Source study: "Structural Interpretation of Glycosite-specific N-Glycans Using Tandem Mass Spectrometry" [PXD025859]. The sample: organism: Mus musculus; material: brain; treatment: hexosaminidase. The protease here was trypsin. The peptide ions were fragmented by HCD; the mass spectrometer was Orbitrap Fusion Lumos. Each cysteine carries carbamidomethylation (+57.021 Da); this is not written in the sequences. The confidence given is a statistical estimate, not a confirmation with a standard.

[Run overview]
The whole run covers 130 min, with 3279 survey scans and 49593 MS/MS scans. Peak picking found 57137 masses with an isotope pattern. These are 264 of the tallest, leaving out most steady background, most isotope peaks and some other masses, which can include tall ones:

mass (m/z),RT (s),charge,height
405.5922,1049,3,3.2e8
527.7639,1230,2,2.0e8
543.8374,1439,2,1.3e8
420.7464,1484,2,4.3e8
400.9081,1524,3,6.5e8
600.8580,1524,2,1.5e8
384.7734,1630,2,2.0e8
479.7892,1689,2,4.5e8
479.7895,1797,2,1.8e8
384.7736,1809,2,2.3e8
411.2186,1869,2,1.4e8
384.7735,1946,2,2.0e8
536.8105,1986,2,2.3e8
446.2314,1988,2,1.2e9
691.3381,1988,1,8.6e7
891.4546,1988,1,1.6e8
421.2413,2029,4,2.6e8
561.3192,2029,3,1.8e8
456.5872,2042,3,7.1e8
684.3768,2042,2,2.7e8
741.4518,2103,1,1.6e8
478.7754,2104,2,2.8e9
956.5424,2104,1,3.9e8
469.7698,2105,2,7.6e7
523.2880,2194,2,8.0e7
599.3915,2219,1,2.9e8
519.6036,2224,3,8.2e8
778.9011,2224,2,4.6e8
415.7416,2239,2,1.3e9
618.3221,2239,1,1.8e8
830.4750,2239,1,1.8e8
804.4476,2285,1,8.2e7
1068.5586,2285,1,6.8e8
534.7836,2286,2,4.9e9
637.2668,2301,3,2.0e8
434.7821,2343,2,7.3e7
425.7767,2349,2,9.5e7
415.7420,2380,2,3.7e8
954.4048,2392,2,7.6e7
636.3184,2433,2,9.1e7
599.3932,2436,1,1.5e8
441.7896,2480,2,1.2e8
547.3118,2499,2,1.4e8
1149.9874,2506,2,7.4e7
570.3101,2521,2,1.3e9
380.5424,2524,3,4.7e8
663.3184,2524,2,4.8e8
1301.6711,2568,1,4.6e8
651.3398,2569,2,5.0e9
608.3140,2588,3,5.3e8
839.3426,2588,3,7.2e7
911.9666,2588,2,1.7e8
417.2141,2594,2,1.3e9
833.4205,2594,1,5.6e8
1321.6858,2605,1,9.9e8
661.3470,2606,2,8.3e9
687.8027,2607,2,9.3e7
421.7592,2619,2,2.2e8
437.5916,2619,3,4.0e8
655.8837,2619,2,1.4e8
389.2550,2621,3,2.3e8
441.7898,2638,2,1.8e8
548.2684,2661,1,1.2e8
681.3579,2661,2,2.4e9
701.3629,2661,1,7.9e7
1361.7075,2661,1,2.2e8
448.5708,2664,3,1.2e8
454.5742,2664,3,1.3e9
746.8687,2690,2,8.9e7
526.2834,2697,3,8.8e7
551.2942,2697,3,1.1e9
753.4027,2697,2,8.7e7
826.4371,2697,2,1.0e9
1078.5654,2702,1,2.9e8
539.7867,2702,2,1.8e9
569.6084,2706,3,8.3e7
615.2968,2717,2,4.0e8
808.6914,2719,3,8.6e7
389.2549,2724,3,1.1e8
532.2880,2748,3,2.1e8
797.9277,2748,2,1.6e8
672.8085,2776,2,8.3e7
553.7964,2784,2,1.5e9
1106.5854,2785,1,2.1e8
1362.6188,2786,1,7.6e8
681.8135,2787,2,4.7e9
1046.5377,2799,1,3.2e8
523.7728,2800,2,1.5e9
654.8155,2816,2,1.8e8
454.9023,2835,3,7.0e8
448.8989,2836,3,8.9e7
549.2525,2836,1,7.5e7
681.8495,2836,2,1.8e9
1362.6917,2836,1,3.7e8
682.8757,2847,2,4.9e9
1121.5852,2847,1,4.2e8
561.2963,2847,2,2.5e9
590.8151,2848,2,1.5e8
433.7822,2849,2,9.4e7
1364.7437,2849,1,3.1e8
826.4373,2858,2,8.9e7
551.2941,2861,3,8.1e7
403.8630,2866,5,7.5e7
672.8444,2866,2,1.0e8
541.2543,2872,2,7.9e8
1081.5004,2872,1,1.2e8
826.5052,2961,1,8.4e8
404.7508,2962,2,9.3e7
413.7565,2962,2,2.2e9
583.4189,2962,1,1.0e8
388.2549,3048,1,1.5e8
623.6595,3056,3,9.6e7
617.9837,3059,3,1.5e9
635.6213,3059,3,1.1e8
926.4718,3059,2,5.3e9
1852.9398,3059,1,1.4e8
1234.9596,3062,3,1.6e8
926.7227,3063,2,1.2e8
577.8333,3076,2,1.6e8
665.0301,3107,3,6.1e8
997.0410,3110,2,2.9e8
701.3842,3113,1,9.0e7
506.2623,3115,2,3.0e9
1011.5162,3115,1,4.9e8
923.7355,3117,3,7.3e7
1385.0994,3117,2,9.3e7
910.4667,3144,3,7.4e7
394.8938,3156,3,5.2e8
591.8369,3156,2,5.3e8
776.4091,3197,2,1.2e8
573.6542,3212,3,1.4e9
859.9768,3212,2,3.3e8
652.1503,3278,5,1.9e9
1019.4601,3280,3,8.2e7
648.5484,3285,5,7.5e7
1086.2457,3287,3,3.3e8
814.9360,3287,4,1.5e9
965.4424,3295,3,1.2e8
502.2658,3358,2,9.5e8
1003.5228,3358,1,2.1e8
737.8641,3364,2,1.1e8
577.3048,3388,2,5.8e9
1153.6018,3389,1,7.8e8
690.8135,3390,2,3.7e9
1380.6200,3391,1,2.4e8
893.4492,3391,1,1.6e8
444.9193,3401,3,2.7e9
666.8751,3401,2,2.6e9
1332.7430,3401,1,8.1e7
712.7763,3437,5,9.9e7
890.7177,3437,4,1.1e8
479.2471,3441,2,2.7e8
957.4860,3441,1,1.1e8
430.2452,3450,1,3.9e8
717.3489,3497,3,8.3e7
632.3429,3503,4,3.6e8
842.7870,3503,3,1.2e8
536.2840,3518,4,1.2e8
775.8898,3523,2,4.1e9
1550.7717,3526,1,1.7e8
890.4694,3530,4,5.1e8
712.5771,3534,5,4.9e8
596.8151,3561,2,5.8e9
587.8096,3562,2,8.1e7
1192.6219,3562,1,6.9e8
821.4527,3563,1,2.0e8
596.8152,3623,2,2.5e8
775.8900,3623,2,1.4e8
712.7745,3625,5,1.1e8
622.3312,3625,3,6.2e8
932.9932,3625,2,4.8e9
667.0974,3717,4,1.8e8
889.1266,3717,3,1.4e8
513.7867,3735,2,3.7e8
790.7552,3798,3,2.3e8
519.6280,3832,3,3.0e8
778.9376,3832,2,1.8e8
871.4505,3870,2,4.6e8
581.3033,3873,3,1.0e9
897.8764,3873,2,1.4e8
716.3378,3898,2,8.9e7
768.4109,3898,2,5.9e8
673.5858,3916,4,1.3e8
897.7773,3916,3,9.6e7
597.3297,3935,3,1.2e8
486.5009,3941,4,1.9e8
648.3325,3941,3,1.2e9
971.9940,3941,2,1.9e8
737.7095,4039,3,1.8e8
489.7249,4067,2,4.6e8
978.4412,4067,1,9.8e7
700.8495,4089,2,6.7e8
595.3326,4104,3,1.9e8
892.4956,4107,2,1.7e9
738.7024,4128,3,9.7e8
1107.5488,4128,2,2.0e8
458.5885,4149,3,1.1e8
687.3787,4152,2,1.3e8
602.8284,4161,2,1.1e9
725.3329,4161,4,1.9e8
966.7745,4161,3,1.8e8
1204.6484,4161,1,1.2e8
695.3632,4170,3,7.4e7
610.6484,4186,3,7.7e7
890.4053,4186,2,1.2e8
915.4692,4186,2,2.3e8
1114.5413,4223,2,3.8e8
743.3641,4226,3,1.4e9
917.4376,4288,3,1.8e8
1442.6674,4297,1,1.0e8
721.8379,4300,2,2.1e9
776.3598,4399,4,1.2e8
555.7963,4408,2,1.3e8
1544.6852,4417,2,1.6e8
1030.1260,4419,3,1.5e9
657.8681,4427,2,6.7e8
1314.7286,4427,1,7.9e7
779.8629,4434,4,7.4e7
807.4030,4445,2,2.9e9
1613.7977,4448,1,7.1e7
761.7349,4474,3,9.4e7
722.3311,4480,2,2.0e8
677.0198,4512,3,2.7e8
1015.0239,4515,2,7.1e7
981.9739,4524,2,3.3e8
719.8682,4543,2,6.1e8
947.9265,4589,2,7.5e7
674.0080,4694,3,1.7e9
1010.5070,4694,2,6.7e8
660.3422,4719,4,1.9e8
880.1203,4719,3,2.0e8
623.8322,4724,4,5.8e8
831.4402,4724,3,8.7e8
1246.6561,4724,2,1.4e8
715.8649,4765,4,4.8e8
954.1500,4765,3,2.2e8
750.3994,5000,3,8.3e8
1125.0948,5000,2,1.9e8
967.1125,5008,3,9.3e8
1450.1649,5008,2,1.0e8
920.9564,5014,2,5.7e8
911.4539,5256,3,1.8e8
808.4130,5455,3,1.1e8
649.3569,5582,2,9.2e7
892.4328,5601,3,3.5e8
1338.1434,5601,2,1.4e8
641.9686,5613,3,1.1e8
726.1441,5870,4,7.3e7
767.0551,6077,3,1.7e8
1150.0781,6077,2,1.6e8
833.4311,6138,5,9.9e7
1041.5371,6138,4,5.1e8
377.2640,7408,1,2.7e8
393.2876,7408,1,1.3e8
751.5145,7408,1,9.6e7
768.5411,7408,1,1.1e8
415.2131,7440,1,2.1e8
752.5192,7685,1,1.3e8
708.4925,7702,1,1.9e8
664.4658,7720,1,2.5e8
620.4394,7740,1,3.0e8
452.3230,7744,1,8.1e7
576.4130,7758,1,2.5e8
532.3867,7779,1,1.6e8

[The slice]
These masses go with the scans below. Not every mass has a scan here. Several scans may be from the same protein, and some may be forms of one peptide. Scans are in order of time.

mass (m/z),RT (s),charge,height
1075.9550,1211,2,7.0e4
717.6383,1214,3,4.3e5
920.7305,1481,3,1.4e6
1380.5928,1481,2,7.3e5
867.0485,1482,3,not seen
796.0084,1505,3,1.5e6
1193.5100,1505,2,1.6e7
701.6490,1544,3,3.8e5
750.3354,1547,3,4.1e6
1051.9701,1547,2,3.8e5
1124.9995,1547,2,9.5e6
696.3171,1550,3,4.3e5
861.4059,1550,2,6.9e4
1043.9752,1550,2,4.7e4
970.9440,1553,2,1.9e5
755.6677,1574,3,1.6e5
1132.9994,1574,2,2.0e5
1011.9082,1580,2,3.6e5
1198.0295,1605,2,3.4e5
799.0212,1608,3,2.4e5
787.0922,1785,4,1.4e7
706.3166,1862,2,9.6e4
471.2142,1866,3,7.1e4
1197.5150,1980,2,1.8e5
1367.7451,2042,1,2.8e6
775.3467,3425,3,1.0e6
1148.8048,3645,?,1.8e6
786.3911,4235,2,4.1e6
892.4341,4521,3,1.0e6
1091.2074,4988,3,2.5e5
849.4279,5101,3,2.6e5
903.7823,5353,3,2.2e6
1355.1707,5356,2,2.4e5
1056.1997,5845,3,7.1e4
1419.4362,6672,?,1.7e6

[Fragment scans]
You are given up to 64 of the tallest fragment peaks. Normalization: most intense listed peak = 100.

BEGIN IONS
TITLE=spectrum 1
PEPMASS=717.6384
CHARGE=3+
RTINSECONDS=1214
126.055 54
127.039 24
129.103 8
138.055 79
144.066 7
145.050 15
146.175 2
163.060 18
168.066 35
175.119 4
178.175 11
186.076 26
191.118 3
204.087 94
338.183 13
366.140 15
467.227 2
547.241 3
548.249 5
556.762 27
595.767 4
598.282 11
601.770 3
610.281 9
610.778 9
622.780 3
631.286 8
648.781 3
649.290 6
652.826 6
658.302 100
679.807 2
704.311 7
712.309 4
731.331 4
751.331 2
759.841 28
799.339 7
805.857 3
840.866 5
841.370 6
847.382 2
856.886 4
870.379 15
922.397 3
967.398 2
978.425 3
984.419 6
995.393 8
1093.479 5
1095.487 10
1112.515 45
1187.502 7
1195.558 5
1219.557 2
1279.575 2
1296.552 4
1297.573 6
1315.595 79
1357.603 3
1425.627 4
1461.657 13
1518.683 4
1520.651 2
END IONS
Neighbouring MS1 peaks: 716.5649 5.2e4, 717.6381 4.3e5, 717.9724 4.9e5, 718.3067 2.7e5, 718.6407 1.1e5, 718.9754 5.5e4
Peptide call: KN[+1038.3751]ASNMEYR (prob. 90%)
From: Neuroplastin (Nptn, P97300)
Assignments:
175.119 → y(1)+
338.183 → y(2)+
467.227 → y(3)+
712.309 → y(5)+
799.339 → y(6)+
870.379 → y(7)+
984.419 → y(8)+
967.398 → y(8)-NH3+
138.055 → oxonium HexNAc fragment
144.066 → oxonium HexNAc fragment
168.066 → oxonium HexNAc-2H2O
186.076 → oxonium HexNAc-H2O
204.087 → oxonium HexNAc
366.140 → oxonium HexHexNAc
556.762 → Y0++
658.302 → Y1++
731.331 → Y1+Fuc++
759.841 → Y2++
840.866 → Y3++
1112.515 → Y0+
1315.595 → Y1+
1461.657 → Y1+Fuc+
1518.683 → Y2+
841.370 → Y3++ isotope

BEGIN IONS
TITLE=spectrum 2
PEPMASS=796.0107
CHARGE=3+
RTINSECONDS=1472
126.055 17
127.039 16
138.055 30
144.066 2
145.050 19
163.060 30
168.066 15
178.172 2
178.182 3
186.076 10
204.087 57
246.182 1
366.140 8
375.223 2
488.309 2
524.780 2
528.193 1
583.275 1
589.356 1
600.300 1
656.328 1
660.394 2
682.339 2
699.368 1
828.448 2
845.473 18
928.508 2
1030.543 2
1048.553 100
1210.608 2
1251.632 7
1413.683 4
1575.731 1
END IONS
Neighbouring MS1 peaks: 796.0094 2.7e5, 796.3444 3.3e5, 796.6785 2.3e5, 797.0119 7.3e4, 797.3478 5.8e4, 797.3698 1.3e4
Peptide call: AN[+1540.5285]ATIEVK (prob. 90%)
From: Neuroplastin (Nptn, P97300)
Assignments:
246.182 → y(2)+
375.223 → y(3)+
488.309 → y(4)+
589.356 → y(5)+
660.394 → y(6)+
600.300 → b(6)+
699.368 → b(7)+
583.275 → b(6)-NH3+
682.339 → b(7)-NH3+
138.055 → oxonium HexNAc fragment
144.066 → oxonium HexNAc fragment
168.066 → oxonium HexNAc-2H2O
186.076 → oxonium HexNAc-H2O
204.087 → oxonium HexNAc
366.140 → oxonium HexHexNAc
524.780 → Y1++
528.193 → oxonium Hex2HexNAc
845.473 → Y0+
1048.553 → Y1+
1251.632 → Y2+
1413.683 → Y3+
1575.731 → Y4+

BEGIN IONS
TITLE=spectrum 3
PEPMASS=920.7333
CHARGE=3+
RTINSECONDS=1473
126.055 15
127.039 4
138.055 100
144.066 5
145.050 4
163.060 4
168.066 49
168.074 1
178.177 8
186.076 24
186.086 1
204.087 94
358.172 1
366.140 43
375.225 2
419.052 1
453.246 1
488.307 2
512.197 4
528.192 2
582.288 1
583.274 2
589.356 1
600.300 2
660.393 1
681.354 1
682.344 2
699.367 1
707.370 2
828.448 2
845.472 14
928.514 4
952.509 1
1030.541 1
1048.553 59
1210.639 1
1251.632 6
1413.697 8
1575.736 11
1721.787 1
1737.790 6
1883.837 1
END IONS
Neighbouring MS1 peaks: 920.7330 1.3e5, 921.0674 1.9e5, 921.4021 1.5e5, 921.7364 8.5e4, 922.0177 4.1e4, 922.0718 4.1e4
Peptide call: ANATIEVK carrying about 1915 Da of N-glycan of unsettled composition (prob. 90%)
From: Neuroplastin (Nptn, P97300)
Assignments:
375.225 → y(3)+
488.307 → y(4)+
589.356 → y(5)+
660.393 → y(6)+
186.086 → b(2)+
358.172 → b(4)+
600.300 → b(6)+
699.367 → b(7)+
168.074 → b(2)-H2O+
453.246 → b(5)-H2O+
582.288 → b(6)-H2O+
583.274 → b(6)-NH3+
681.354 → b(7)-H2O+
682.344 → b(7)-NH3+
138.055 → oxonium HexNAc fragment
144.066 → oxonium HexNAc fragment
168.066 → oxonium HexNAc-2H2O
186.076 → oxonium HexNAc-H2O
204.087 → oxonium HexNAc
366.140 → oxonium HexHexNAc
512.197 → oxonium HexHexNAcFuc
528.192 → oxonium Hex2HexNAc
845.472 → Y0+
1048.553 → Y1+
1251.632 → Y2+
1413.697 → Y3+
1575.736 → Y4+
1737.790 → Y5+

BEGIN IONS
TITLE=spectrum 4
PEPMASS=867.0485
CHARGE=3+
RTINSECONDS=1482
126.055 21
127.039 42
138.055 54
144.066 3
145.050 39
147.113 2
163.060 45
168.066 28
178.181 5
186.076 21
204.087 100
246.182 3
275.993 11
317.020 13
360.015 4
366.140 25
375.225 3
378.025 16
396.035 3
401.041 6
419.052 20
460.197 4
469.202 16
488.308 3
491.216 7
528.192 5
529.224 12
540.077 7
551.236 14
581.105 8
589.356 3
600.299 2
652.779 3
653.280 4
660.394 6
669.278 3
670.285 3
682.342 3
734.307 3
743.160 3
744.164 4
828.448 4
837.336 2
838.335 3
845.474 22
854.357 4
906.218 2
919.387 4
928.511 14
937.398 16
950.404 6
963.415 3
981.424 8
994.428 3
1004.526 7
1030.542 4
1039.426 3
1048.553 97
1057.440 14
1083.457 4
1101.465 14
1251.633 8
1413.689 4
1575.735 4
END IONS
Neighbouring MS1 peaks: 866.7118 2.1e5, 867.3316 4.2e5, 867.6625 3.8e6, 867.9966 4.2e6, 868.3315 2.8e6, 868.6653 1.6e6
Peptide call: ANATIEVK plus an N-glycan near 1753 Da; its composition is open, taking the precursor as the M+1 isotope peak (prob. 90%)
From: Neuroplastin (Nptn, P97300)
Assignments:
147.113 → y(1)+
246.182 → y(2)+
375.225 → y(3)+
488.308 → y(4)+
589.356 → y(5)+
660.394 → y(6)+
600.299 → b(6)+
682.342 → b(7)-NH3+
138.055 → oxonium HexNAc fragment
144.066 → oxonium HexNAc fragment
168.066 → oxonium HexNAc-2H2O
186.076 → oxonium HexNAc-H2O
204.087 → oxonium HexNAc
366.140 → oxonium HexHexNAc
528.192 → oxonium Hex2HexNAc
845.474 → Y0+
1048.553 → Y1+
1251.633 → Y2+
1413.689 → Y3+
1575.735 → Y4+

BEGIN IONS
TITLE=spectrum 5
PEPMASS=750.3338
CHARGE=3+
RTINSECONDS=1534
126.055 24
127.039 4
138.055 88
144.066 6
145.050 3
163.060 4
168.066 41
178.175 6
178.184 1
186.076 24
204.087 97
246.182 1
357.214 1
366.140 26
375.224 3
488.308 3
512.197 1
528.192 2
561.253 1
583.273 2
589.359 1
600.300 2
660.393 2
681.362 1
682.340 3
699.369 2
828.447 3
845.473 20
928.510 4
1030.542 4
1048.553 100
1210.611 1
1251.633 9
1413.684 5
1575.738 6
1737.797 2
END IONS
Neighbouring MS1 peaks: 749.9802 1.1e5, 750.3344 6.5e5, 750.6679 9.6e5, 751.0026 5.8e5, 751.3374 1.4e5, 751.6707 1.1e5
Peptide call: AN[+1403.5073]ATIEVK (prob. 90%)
From: Neuroplastin (Nptn, P97300)
Assignments:
246.182 → y(2)+
375.224 → y(3)+
488.308 → y(4)+
589.359 → y(5)+
660.393 → y(6)+
600.300 → b(6)+
699.369 → b(7)+
357.214 → y(3)-H2O+
583.273 → b(6)-NH3+
681.362 → b(7)-H2O+
682.340 → b(7)-NH3+
138.055 → oxonium HexNAc fragment
144.066 → oxonium HexNAc fragment
168.066 → oxonium HexNAc-2H2O
186.076 → oxonium HexNAc-H2O
204.087 → oxonium HexNAc
366.140 → oxonium HexHexNAc
512.197 → oxonium HexHexNAcFuc
528.192 → oxonium Hex2HexNAc
845.473 → Y0+
1048.553 → Y1+
1251.633 → Y2+
1413.684 → Y3+
1575.738 → Y4+
1737.797 → Y5+

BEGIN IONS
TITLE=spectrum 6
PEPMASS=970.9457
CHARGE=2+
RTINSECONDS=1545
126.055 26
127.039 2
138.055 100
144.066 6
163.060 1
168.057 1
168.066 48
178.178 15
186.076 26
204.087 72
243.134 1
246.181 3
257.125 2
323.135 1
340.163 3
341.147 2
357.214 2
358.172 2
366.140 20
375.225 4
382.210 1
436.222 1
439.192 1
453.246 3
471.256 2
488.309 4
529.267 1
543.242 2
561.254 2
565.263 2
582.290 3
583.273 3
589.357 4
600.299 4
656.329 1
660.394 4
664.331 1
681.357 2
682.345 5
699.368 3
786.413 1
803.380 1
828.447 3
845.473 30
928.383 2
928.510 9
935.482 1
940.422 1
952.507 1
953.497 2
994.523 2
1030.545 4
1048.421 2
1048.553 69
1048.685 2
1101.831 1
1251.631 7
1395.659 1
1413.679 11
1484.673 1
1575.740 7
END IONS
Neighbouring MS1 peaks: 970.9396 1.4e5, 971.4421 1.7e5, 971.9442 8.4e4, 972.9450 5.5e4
Peptide call: ANATIEVK carrying about 1095 Da of N-glycan of unsettled composition (prob. 90%)
From: Neuroplastin (Nptn, P97300)
Assignments:
246.181 → y(2)+
375.225 → y(3)+
488.309 → y(4)+
589.357 → y(5)+
660.394 → y(6)+
257.125 → b(3)+
358.172 → b(4)+
471.256 → b(5)+
600.299 → b(6)+
699.368 → b(7)+
357.214 → y(3)-H2O+
340.163 → b(4)-H2O+
341.147 → b(4)-NH3+
453.246 → b(5)-H2O+
582.290 → b(6)-H2O+
583.273 → b(6)-NH3+
681.357 → b(7)-H2O+
682.345 → b(7)-NH3+
138.055 → oxonium HexNAc fragment
144.066 → oxonium HexNAc fragment
168.066 → oxonium HexNAc-2H2O
186.076 → oxonium HexNAc-H2O
204.087 → oxonium HexNAc
366.140 → oxonium HexHexNAc
845.473 → Y0+
1048.553 → Y1+
1251.631 → Y2+
1413.679 → Y3+
1575.740 → Y4+
243.134 → int IE

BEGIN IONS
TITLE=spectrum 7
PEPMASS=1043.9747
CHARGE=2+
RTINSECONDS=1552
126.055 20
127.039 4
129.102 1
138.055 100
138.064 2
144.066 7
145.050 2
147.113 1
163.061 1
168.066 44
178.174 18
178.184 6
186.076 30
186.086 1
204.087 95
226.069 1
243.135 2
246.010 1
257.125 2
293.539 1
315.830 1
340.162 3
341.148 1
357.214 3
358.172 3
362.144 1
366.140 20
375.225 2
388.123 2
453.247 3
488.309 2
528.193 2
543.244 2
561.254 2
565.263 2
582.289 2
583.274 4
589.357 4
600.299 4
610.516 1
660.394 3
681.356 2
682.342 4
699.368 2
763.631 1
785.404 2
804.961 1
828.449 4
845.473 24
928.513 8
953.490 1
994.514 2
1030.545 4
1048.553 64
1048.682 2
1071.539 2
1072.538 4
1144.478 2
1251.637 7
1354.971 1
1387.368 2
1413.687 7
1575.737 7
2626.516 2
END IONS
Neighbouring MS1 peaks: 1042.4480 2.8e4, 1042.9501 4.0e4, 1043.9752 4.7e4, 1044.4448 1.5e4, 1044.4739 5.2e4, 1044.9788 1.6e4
Peptide call: ANATIEVK, glycosylated (about 1241 Da of glycan, composition uncertain) (prob. 90%)
From: Neuroplastin (Nptn, P97300)
Assignments:
147.113 → y(1)+
375.225 → y(3)+
488.309 → y(4)+
589.357 → y(5)+
660.394 → y(6)+
186.086 → b(2)+
257.125 → b(3)+
358.172 → b(4)+
600.299 → b(6)+
699.368 → b(7)+
129.102 → y(1)-H2O+
357.214 → y(3)-H2O+
340.162 → b(4)-H2O+
341.148 → b(4)-NH3+
453.247 → b(5)-H2O+
582.289 → b(6)-H2O+
583.274 → b(6)-NH3+
681.356 → b(7)-H2O+
682.342 → b(7)-NH3+
138.055 → oxonium HexNAc fragment
144.066 → oxonium HexNAc fragment
168.066 → oxonium HexNAc-2H2O
186.076 → oxonium HexNAc-H2O
204.087 → oxonium HexNAc
366.140 → oxonium HexHexNAc
528.193 → oxonium Hex2HexNAc
845.473 → Y0+
1048.553 → Y1+
1251.637 → Y2+
1413.687 → Y3+
1575.737 → Y4+
243.135 → int IE

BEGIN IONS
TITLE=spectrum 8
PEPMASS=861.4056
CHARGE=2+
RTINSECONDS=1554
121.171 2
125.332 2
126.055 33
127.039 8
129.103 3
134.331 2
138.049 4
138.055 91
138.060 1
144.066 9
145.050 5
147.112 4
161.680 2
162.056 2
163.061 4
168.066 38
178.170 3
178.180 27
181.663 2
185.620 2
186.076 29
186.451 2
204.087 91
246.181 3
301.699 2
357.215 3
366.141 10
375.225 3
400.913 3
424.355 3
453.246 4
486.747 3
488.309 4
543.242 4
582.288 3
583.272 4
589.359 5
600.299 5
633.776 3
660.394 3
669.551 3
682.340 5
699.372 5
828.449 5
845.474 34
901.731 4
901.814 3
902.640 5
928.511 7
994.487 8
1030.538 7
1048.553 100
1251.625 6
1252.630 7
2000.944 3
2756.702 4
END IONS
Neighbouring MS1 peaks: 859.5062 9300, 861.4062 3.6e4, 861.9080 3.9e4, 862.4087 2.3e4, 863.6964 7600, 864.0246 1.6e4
Peptide call: ANATIEVK plus an N-glycan near 876 Da; its composition is open (prob. 90%)
From: Neuroplastin (Nptn, P97300)
Assignments:
147.112 → y(1)+
246.181 → y(2)+
375.225 → y(3)+
488.309 → y(4)+
589.359 → y(5)+
660.394 → y(6)+
600.299 → b(6)+
699.372 → b(7)+
129.103 → y(1)-H2O+
357.215 → y(3)-H2O+
453.246 → b(5)-H2O+
582.288 → b(6)-H2O+
583.272 → b(6)-NH3+
682.340 → b(7)-NH3+
138.055 → oxonium HexNAc fragment
144.066 → oxonium HexNAc fragment
168.066 → oxonium HexNAc-2H2O
186.076 → oxonium HexNAc-H2O
204.087 → oxonium HexNAc
366.141 → oxonium HexHexNAc
845.474 → Y0+
1048.553 → Y1+
1251.625 → Y2+
1252.630 → Y2+ isotope

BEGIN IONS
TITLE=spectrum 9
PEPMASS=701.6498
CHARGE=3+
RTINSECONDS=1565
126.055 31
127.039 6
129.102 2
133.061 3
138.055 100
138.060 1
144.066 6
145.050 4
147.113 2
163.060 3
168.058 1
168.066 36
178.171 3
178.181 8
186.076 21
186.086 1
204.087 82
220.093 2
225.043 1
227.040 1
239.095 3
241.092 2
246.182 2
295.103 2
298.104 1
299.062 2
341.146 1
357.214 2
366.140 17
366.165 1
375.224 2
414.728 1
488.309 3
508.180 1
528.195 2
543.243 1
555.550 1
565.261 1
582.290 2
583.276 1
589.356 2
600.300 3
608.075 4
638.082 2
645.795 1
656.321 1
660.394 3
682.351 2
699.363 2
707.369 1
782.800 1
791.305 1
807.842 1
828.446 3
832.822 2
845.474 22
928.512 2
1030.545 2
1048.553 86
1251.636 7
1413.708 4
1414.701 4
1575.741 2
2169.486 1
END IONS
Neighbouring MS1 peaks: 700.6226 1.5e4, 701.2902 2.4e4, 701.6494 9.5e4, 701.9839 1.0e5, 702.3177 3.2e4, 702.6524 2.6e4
Peptide call: AN[+1257.4494]ATIEVK (prob. 90%)
From: Neuroplastin (Nptn, P97300)
Assignments:
147.113 → y(1)+
246.182 → y(2)+
375.224 → y(3)+
488.309 → y(4)+
589.356 → y(5)+
660.394 → y(6)+
186.086 → b(2)+
600.300 → b(6)+
699.363 → b(7)+
129.102 → y(1)-H2O+
357.214 → y(3)-H2O+
341.146 → b(4)-NH3+
582.290 → b(6)-H2O+
583.276 → b(6)-NH3+
138.055 → oxonium HexNAc fragment
144.066 → oxonium HexNAc fragment
168.066 → oxonium HexNAc-2H2O
186.076 → oxonium HexNAc-H2O
204.087 → oxonium HexNAc
366.140 → oxonium HexHexNAc
528.195 → oxonium Hex2HexNAc
845.474 → Y0+
1048.553 → Y1+
1251.636 → Y2+
1575.741 → Y4+

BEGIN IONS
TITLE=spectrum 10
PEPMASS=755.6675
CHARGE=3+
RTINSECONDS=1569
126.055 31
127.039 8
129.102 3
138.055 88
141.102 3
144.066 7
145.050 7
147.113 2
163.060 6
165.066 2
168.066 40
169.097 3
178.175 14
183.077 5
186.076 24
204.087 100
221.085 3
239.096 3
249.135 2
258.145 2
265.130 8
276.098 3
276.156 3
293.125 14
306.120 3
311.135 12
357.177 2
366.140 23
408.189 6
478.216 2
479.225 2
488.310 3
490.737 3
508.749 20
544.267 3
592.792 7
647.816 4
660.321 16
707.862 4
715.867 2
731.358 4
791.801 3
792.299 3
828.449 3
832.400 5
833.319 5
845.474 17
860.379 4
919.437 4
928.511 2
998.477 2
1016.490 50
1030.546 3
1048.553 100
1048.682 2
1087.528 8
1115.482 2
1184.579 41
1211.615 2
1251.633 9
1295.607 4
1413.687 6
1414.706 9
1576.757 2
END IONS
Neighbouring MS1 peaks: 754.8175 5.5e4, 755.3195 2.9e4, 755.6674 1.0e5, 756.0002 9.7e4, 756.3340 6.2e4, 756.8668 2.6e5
Peptide call: AN[+1419.5022]ATIEVK (prob. 90%)
From: Neuroplastin (Nptn, P97300)
Assignments:
147.113 → y(1)+
488.310 → y(4)+
129.102 → y(1)-H2O+
138.055 → oxonium HexNAc fragment
144.066 → oxonium HexNAc fragment
168.066 → oxonium HexNAc-2H2O
186.076 → oxonium HexNAc-H2O
204.087 → oxonium HexNAc
366.140 → oxonium HexHexNAc
845.474 → Y0+
1048.553 → Y1+
1251.633 → Y2+
1413.687 → Y3+

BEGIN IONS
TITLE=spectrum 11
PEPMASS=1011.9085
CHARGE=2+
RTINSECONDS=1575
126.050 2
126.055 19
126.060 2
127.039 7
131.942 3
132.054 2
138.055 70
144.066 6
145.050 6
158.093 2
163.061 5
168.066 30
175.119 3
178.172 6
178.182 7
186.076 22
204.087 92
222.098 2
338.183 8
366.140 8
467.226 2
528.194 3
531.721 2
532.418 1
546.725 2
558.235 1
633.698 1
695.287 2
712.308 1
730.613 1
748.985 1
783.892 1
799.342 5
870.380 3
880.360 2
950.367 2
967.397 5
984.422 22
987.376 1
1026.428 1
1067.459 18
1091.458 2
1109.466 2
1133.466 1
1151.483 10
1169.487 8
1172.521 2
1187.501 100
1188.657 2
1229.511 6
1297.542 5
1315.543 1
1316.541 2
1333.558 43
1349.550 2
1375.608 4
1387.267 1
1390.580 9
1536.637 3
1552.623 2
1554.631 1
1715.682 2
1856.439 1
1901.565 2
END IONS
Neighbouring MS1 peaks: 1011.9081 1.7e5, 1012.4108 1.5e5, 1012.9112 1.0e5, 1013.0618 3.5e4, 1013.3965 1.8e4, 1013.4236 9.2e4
Peptide call: NASNMEYR, glycosylated (about 1038 Da of glycan, composition uncertain) (prob. 90%)
From: Neuroplastin (Nptn, P97300)
Assignments:
175.119 → y(1)+
338.183 → y(2)+
467.226 → y(3)+
712.308 → y(5)+
799.342 → y(6)+
870.380 → y(7)+
695.287 → y(5)-NH3+
158.093 → a(2)+
138.055 → oxonium HexNAc fragment
144.066 → oxonium HexNAc fragment
168.066 → oxonium HexNAc-2H2O
186.076 → oxonium HexNAc-H2O
204.087 → oxonium HexNAc
366.140 → oxonium HexHexNAc
528.194 → oxonium Hex2HexNAc
984.422 → Y0+
1187.501 → Y1+
1333.558 → Y1+Fuc+
1390.580 → Y2+
1536.637 → Y2+Fuc+
1552.623 → Y3+

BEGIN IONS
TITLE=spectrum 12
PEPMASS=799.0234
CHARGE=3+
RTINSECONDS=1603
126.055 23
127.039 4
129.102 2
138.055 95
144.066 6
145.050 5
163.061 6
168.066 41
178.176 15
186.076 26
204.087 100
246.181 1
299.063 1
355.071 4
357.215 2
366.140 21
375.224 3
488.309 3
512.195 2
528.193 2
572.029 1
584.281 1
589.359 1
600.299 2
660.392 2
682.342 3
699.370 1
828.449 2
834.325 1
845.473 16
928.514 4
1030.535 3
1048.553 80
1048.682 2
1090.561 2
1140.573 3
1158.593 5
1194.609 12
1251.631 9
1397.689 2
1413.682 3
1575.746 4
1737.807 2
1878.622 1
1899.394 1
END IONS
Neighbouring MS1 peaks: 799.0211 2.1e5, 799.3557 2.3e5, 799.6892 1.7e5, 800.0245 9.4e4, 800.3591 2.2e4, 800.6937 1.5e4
Peptide call: ANATIEVK, glycosylated (about 1550 Da of glycan, composition uncertain) (prob. 90%)
From: Neuroplastin (Nptn, P97300)
Assignments:
246.181 → y(2)+
375.224 → y(3)+
488.309 → y(4)+
589.359 → y(5)+
660.392 → y(6)+
600.299 → b(6)+
699.370 → b(7)+
129.102 → y(1)-H2O+
357.215 → y(3)-H2O+
682.342 → b(7)-NH3+
138.055 → oxonium HexNAc fragment
144.066 → oxonium HexNAc fragment
168.066 → oxonium HexNAc-2H2O
186.076 → oxonium HexNAc-H2O
204.087 → oxonium HexNAc
366.140 → oxonium HexHexNAc
512.195 → oxonium HexHexNAcFuc
528.193 → oxonium Hex2HexNAc
845.473 → Y0+
1048.553 → Y1+
1194.609 → Y1+Fuc+
1251.631 → Y2+
1397.689 → Y2+Fuc+
1413.682 → Y3+
1575.746 → Y4+
1737.807 → Y5+

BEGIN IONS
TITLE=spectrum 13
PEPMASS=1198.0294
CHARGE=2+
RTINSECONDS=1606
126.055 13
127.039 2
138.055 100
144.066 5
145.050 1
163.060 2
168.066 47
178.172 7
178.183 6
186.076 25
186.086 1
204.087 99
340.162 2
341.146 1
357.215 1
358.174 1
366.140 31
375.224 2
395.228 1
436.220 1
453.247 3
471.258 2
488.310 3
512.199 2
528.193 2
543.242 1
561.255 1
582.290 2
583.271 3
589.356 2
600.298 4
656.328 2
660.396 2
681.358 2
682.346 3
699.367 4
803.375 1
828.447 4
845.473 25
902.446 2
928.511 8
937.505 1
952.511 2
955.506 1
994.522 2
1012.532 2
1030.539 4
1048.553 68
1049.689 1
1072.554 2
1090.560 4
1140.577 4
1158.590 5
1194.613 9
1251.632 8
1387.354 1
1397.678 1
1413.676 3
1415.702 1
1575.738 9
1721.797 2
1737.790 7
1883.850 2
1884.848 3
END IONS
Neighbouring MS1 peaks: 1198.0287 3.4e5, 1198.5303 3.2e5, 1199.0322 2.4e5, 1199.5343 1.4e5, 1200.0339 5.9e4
Peptide call: ANATIEVK carrying about 1550 Da of N-glycan of unsettled composition (prob. 90%)
From: Neuroplastin (Nptn, P97300)
Assignments:
375.224 → y(3)+
488.310 → y(4)+
589.356 → y(5)+
660.396 → y(6)+
186.086 → b(2)+
358.174 → b(4)+
471.258 → b(5)+
600.298 → b(6)+
699.367 → b(7)+
357.215 → y(3)-H2O+
340.162 → b(4)-H2O+
341.146 → b(4)-NH3+
453.247 → b(5)-H2O+
582.290 → b(6)-H2O+
583.271 → b(6)-NH3+
681.358 → b(7)-H2O+
682.346 → b(7)-NH3+
138.055 → oxonium HexNAc fragment
144.066 → oxonium HexNAc fragment
168.066 → oxonium HexNAc-2H2O
186.076 → oxonium HexNAc-H2O
204.087 → oxonium HexNAc
366.140 → oxonium HexHexNAc
512.199 → oxonium HexHexNAcFuc
528.193 → oxonium Hex2HexNAc
845.473 → Y0+
1048.553 → Y1+
1194.613 → Y1+Fuc+
1251.632 → Y2+
1397.678 → Y2+Fuc+
1413.676 → Y3+
1575.738 → Y4+
1737.790 → Y5+

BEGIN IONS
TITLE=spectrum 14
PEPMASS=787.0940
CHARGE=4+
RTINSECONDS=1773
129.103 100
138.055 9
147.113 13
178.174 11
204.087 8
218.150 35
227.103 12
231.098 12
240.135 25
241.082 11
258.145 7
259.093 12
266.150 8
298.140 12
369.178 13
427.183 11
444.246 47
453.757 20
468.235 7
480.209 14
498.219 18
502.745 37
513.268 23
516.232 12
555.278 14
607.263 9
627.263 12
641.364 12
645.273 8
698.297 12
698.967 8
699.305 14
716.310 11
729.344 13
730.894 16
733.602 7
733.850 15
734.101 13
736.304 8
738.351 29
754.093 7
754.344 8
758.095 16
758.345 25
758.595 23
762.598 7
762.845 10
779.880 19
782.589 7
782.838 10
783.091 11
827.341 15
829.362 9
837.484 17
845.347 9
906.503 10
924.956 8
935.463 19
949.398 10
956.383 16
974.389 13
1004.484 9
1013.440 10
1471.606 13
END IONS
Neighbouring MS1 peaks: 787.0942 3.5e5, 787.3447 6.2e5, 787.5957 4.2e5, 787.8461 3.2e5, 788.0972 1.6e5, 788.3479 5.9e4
Peptide call: unassigned

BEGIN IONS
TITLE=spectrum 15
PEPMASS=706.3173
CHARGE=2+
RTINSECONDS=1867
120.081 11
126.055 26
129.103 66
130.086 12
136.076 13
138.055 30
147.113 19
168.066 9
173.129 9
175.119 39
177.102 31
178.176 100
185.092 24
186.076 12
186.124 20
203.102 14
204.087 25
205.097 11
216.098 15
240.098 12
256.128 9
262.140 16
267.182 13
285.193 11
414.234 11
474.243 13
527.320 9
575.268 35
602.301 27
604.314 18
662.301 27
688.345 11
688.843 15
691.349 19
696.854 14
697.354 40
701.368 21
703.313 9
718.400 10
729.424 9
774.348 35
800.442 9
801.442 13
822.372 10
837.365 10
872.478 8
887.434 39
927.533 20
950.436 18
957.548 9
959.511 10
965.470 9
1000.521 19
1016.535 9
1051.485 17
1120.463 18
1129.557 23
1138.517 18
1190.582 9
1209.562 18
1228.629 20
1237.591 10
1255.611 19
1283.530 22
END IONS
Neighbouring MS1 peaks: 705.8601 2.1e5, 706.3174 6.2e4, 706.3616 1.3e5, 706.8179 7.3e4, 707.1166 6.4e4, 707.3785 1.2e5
Peptide call: KYDDDISPSEDK (prob. 90%)
From: Kinesin light chain 1 (KLC1, Q07866, Homo sapiens)
Assignments:
147.113 → y(1)+
262.140 → y(2)+
575.268 → y(5)+
662.301 → y(6)+
1120.463 → y(10)+
1283.530 → y(11)+
837.365 → b(7)+
129.103 → y(1)-H2O+
130.086 → y(1)-NH3+
136.076 → Y immonium

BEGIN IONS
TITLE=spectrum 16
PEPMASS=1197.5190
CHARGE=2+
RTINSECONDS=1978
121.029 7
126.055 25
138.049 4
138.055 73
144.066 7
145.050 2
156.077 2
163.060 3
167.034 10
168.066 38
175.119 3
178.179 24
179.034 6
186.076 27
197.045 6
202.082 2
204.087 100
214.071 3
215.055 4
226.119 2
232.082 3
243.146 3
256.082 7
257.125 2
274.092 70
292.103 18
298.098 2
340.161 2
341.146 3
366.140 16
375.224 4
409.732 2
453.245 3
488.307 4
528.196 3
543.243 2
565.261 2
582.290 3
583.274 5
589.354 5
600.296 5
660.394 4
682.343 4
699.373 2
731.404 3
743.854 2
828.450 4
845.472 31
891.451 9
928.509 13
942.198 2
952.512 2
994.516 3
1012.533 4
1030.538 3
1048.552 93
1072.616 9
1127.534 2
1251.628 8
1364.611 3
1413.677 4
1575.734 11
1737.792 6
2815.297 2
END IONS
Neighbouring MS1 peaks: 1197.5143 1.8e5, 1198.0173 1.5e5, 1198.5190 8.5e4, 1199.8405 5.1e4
Peptide call: AN[+1548.5448]ATIEVK (prob. 90%)
From: Neuroplastin (Nptn, P97300)
Assignments:
375.224 → y(3)+
488.307 → y(4)+
589.354 → y(5)+
660.394 → y(6)+
257.125 → b(3)+
600.296 → b(6)+
699.373 → b(7)+
340.161 → b(4)-H2O+
341.146 → b(4)-NH3+
453.245 → b(5)-H2O+
582.290 → b(6)-H2O+
583.274 → b(6)-NH3+
682.343 → b(7)-NH3+
138.055 → oxonium HexNAc fragment
144.066 → oxonium HexNAc fragment
168.066 → oxonium HexNAc-2H2O
186.076 → oxonium HexNAc-H2O
204.087 → oxonium HexNAc
274.092 → oxonium NeuAc-H2O
292.103 → oxonium NeuAc
366.140 → oxonium HexHexNAc
528.196 → oxonium Hex2HexNAc
845.472 → Y0+
1048.552 → Y1+
1251.628 → Y2+
1413.677 → Y3+
1575.734 → Y4+
1737.792 → Y5+

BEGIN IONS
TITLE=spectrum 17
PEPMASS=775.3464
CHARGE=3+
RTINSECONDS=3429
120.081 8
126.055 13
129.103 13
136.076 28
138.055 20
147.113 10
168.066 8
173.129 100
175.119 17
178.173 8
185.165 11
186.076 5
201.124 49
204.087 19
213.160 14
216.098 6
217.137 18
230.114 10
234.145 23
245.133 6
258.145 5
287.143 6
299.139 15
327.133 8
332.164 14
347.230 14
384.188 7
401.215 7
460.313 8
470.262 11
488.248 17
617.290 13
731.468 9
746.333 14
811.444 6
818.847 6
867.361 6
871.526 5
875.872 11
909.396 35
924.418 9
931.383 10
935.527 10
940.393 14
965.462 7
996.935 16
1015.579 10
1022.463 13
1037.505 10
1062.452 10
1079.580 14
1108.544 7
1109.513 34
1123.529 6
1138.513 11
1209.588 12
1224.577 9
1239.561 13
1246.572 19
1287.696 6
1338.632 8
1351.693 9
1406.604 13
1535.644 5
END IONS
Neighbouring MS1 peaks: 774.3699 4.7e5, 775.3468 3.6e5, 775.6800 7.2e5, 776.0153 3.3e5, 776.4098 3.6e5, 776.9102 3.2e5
Peptide call: SLMLENTECHSIYEESPER (prob. 99%)
From: WD repeat-containing protein 47 (Wdr47, Q8CGF6)
Assignments:
175.119 → y(1)+
401.215 → y(3)+
488.248 → y(4)+
617.290 → y(5)+
746.333 → y(6)+
909.396 → y(7)+
1109.513 → y(9)+
1246.572 → y(10)+
1406.604 → y(11)+
1535.644 → y(12)+
818.847 → y(13)++
875.872 → y(14)++
940.393 → y(15)++
996.935 → y(16)++
1062.452 → y(17)++
201.124 → b(2)+
332.164 → b(3)+
384.188 → y(3)-NH3+
867.361 → y(14)-NH3++
931.383 → y(15)-H2O++
173.129 → a(2)+
216.098 → int NT
217.137 → int LM-CO
245.133 → int LM
136.076 → Y immonium

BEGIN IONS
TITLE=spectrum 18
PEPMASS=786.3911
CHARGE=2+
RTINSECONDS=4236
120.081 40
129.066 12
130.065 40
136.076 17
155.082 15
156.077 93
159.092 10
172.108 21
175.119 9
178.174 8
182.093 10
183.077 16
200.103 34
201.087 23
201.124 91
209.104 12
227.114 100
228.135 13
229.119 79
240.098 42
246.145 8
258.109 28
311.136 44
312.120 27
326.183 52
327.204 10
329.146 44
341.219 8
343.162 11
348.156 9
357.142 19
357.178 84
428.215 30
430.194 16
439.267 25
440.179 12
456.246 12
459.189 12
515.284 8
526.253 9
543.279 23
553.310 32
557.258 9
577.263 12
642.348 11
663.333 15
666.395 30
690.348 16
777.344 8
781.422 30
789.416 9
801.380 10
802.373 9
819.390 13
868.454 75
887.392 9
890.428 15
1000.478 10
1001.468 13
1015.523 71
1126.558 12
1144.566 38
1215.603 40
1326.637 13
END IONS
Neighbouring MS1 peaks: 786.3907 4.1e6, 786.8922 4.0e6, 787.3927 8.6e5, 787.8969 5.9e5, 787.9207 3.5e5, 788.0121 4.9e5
Peptide call: none found

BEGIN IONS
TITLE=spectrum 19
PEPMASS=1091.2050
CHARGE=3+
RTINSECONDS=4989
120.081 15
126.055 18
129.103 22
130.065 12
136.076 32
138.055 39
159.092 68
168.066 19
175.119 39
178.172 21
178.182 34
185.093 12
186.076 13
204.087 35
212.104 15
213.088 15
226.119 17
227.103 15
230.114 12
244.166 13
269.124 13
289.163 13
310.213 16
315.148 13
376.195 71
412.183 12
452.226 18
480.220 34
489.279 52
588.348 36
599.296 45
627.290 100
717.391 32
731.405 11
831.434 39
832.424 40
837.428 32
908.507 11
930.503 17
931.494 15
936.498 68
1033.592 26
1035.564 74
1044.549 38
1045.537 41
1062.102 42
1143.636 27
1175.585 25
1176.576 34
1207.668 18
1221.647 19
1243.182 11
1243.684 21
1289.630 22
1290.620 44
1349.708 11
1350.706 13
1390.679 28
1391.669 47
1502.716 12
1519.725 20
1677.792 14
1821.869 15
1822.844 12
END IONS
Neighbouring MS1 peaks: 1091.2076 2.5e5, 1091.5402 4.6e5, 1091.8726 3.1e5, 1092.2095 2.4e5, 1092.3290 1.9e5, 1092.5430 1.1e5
Peptide call: LNDHFPLVVWQTGSGTQTN[+0.9840]MNVNEVISNR (prob. 50%) / LNDHFPLVVWQTGSGTQTNMN[+0.9840]VNEVISNR (prob. 25%) / LNDHFPLVVWQTGSGTQ[+0.9840]TNMNVNEVISNR (prob. 15%) / LNDHFPLVVWQTGSGTQTNMNVN[+0.9840]EVISNR (prob. 5%)
From: Fumarate hydratase, mitochondrial (Fh, P97807)
Assignments (first sequence):
175.119 → y(1)+
289.163 → y(2)+
376.195 → y(3)+
489.279 → y(4)+
588.348 → y(5)+
717.391 → y(6)+
831.434 → y(7)+
930.503 → y(8)+
1044.549 → y(9)+
1175.585 → y(10)+
1290.620 → y(11)+
1391.669 → y(12)+
1519.725 → y(13)+
1677.792 → y(15)+
480.220 → b(4)+
627.290 → b(5)+
837.428 → b(7)+
936.498 → b(8)+
1035.564 → b(9)+
1221.647 → b(10)+
1349.708 → b(11)+
452.226 → a(4)+
599.296 → a(5)+
908.507 → a(8)+
212.104 → int QT-H2O
230.114 → int QT
310.213 → int PLV
315.148 → int WQ
120.081 → F immonium
159.092 → W immonium
1350.706 → b(11)+ isotope

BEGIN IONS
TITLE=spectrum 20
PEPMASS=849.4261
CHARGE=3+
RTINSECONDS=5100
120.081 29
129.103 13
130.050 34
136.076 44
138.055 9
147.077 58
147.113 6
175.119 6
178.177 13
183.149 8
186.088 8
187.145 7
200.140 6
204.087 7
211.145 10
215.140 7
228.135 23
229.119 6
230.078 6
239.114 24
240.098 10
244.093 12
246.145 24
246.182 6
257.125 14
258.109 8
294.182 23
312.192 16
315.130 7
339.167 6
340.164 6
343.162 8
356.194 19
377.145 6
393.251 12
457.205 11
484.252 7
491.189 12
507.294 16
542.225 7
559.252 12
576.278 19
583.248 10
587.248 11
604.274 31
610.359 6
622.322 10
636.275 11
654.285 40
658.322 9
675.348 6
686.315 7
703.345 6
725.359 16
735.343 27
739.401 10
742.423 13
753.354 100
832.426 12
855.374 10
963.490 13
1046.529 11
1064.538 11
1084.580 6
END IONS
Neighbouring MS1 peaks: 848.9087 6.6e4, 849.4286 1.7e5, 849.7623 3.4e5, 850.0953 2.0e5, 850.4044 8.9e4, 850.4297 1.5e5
Peptide call: THTQDAVPLTLGQEFSGYVQQVQ (prob. 90%)
From: Fumarate hydratase, mitochondrial (Fh, P97807)
Assignments:
147.077 → y(1)+
246.145 → y(2)+
239.114 → b(2)+
340.164 → b(3)+
583.248 → b(5)+
654.285 → b(6)+
753.354 → b(7)+
963.490 → b(9)+
1064.538 → b(10)+
130.050 → y(1)-NH3+
228.135 → y(2)-H2O+
229.119 → y(2)-NH3+
356.194 → y(3)-H2O+
484.252 → y(4)-H2O+
636.275 → b(6)-H2O+
735.343 → b(7)-H2O+
1046.529 → b(10)-H2O+
725.359 → a(7)+
183.149 → int PL-CO
186.088 → int GQ
187.145 → int LT-CO
211.145 → int PL
215.140 → int LT
240.098 → int QE-H2O
244.093 → int QD
257.125 → int QQ
258.109 → int QE
294.182 → int PLT-H2O
312.192 → int PLT
315.130 → int QDA
610.359 → int PLTLGQ
120.081 → F immonium
136.076 → Y immonium

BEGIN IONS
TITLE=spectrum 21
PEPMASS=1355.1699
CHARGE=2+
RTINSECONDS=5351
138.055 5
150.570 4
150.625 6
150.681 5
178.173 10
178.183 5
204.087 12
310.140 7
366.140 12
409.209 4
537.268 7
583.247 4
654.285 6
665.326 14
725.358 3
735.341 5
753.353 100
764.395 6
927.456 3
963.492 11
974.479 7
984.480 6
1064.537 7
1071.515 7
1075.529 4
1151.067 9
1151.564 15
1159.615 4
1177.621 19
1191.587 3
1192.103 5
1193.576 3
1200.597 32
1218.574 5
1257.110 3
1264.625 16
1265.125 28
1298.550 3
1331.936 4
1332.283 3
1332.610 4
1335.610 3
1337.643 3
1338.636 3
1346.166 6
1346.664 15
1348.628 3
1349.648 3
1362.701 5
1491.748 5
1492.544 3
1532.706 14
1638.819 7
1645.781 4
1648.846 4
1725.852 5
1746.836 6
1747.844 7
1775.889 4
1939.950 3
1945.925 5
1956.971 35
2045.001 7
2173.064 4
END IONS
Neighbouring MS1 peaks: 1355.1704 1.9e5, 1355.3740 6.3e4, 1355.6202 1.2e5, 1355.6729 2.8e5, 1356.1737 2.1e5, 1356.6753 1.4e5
Against scan 20, the neutral mass is about 163.07 Da heavier. The peaks in common include that scan's b(5)+, b(6)+, b(7)+, b(9)+ and b(10)+. Shifted by that mass: scan 20's y(1)+ to 310.140 (y(2)+ here), y(2)+ to 409.209 (y(3)+ here).
Peptide call: THTQDAVPLTLGQEFSGYVQQVQY (prob. 99%)
From: Fumarate hydratase, mitochondrial (Fh, P97807)
Assignments:
310.140 → y(2)+
409.209 → y(3)+
537.268 → y(4)+
665.326 → y(5)+
764.395 → y(6)+
927.456 → y(7)+
984.480 → y(8)+
1071.515 → y(9)+
1218.574 → y(10)+
1532.706 → y(13)+
1645.781 → y(14)+
1746.836 → y(15)+
1956.971 → y(17)+
583.247 → b(5)+
654.285 → b(6)+
753.353 → b(7)+
963.492 → b(9)+
1064.537 → b(10)+
1177.621 → b(11)+
1362.701 → b(13)+
1491.748 → b(14)+
1638.819 → b(15)+
1725.852 → b(16)+
1945.925 → b(18)+
2045.001 → b(19)+
2173.064 → b(20)+
1151.067 → b(21)++
1200.597 → b(22)++
1264.625 → b(23)++
1939.950 → y(17)-NH3+
735.341 → b(7)-H2O+
1159.615 → b(11)-H2O+
1191.587 → b(22)-H2O++
725.358 → a(7)+
1346.166 → p-H2O++
1151.564 → b(21)++ isotope
1265.125 → b(23)++ isotope
1346.664 → p-H2O++ isotope
1747.844 → y(15)+ isotope

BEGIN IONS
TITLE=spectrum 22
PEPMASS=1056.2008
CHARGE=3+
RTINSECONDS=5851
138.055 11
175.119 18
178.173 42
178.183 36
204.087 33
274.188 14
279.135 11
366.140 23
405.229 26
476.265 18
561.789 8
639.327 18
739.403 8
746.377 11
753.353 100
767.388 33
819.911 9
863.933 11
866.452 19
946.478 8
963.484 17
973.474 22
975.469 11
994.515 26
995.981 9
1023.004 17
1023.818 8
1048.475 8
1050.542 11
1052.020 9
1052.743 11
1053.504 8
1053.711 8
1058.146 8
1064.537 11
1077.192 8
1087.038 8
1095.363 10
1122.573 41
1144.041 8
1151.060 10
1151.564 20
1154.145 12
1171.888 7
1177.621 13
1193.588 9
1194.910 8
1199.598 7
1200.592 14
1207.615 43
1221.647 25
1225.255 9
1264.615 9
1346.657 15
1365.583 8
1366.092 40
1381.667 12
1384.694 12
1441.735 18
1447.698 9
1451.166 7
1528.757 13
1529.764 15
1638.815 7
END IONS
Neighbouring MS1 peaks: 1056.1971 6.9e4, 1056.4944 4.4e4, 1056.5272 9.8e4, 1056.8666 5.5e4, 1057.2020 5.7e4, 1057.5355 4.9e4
Compared with scan 21, this peptide measures about 457.26 Da heavier. The peaks in common include that scan's b(7)+, b(9)+, b(10)+, b(11)+, b(15)+, b(21)++, b(22)++ and b(23)++. Shifted by that mass: that scan's y(2)+ to 767.388 (y(6)+ here), y(3)+ to 866.452 (y(7)+ here), y(4)+ to 994.515 (y(8)+ here), y(5)+ to 1122.573 (y(9)+ here), y(6)+ to 1221.647 (y(10)+ here).
Peptide call: THTQDAVPLTLGQEFSGYVQQVQYAMVR (prob. 99%)
From: Fumarate hydratase, mitochondrial (Fh, P97807)
Assignments:
175.119 → y(1)+
274.188 → y(2)+
405.229 → y(3)+
476.265 → y(4)+
639.327 → y(5)+
767.388 → y(6)+
866.452 → y(7)+
994.515 → y(8)+
1122.573 → y(9)+
561.789 → y(9)++
1221.647 → y(10)+
1384.694 → y(11)+
1441.735 → y(12)+
1528.757 → y(13)+
1052.020 → y(18)++
1207.615 → y(21)++
753.353 → b(7)+
963.484 → b(9)+
1064.537 → b(10)+
1177.621 → b(11)+
746.377 → b(14)++
1638.815 → b(15)+
819.911 → b(15)++
973.474 → b(18)++
1023.004 → b(19)++
1087.038 → b(20)++
1151.060 → b(21)++
1200.592 → b(22)++
1264.615 → b(23)++
1381.667 → b(25)++
1151.564 → b(21)++ isotope
1529.764 → y(13)+ isotope

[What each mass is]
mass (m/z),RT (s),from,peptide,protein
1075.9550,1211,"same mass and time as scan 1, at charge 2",KN[+1038.3751]ASNMEYR,Nptn
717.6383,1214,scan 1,KN[+1038.3751]ASNMEYR,Nptn
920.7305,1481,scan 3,"ANATIEVK, glycosylated (about 1915 Da of glycan, composition uncertain)",Nptn
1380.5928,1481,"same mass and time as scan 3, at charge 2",ANATIEVK carrying about 1915 Da of N-glycan of unsettled composition,Nptn
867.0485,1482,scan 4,"ANATIEVK plus an N-glycan near 1753 Da; its composition is open, taking the precursor as the M+1 isotope peak",Nptn
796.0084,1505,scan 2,AN[+1540.5285]ATIEVK,Nptn
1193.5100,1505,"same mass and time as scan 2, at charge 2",AN[+1540.5285]ATIEVK,Nptn
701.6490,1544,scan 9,AN[+1257.4494]ATIEVK,Nptn
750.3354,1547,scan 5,AN[+1403.5073]ATIEVK,Nptn
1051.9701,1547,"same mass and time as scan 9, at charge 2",AN[+1257.4494]ATIEVK,Nptn
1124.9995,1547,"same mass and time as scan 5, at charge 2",AN[+1403.5073]ATIEVK,Nptn
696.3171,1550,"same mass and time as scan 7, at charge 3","ANATIEVK, glycosylated (about 1241 Da of glycan, composition uncertain)",Nptn
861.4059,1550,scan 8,ANATIEVK plus an N-glycan near 876 Da; its composition is open,Nptn
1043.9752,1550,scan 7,ANATIEVK carrying about 1241 Da of N-glycan of unsettled composition,Nptn
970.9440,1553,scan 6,ANATIEVK carrying about 1095 Da of N-glycan of unsettled composition,Nptn
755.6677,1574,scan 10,AN[+1419.5022]ATIEVK,Nptn
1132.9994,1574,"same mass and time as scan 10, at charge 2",AN[+1419.5022]ATIEVK,Nptn
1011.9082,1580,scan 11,"NASNMEYR with an N-glycan of about 1038 Da, composition not settled",Nptn
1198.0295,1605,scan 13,"ANATIEVK, glycosylated (about 1550 Da of glycan, composition uncertain)",Nptn
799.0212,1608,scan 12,ANATIEVK carrying about 1550 Da of N-glycan of unsettled composition,Nptn
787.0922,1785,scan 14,unknown,-
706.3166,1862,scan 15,KYDDDISPSEDK,KLC1
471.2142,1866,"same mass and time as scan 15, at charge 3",KYDDDISPSEDK,KLC1
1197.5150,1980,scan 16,AN[+1548.5448]ATIEVK,Nptn
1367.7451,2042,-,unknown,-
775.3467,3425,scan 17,SLMLENTECHSIYEESPER,Wdr47
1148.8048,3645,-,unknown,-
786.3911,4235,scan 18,unknown,-
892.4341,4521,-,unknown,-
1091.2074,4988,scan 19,LNDHFPLVVWQTGSGTQTN[+0.9840]MNVNEVISNR (site uncertain),Fh
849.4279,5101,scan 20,THTQDAVPLTLGQEFSGYVQQVQ,Fh
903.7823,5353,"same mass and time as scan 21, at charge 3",THTQDAVPLTLGQEFSGYVQQVQY,Fh
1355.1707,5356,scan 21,THTQDAVPLTLGQEFSGYVQQVQY,Fh
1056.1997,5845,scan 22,THTQDAVPLTLGQEFSGYVQQVQYAMVR,Fh
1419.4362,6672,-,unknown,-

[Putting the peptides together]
- Scans 1, 2, 3, 4, 5, 6, 7, 8, 9, 10, 11, 12, 13 and 16: 3 peptides of Neuroplastin (Nptn, P97300). These scans cover residues 195-203 and 227-234 of its 397 residues.
- Scans 19, 20, 21 and 22: 4 peptides of Fumarate hydratase, mitochondrial (Fh, P97807). These scans cover residues 129-157 and 231-258 of its 507 residues.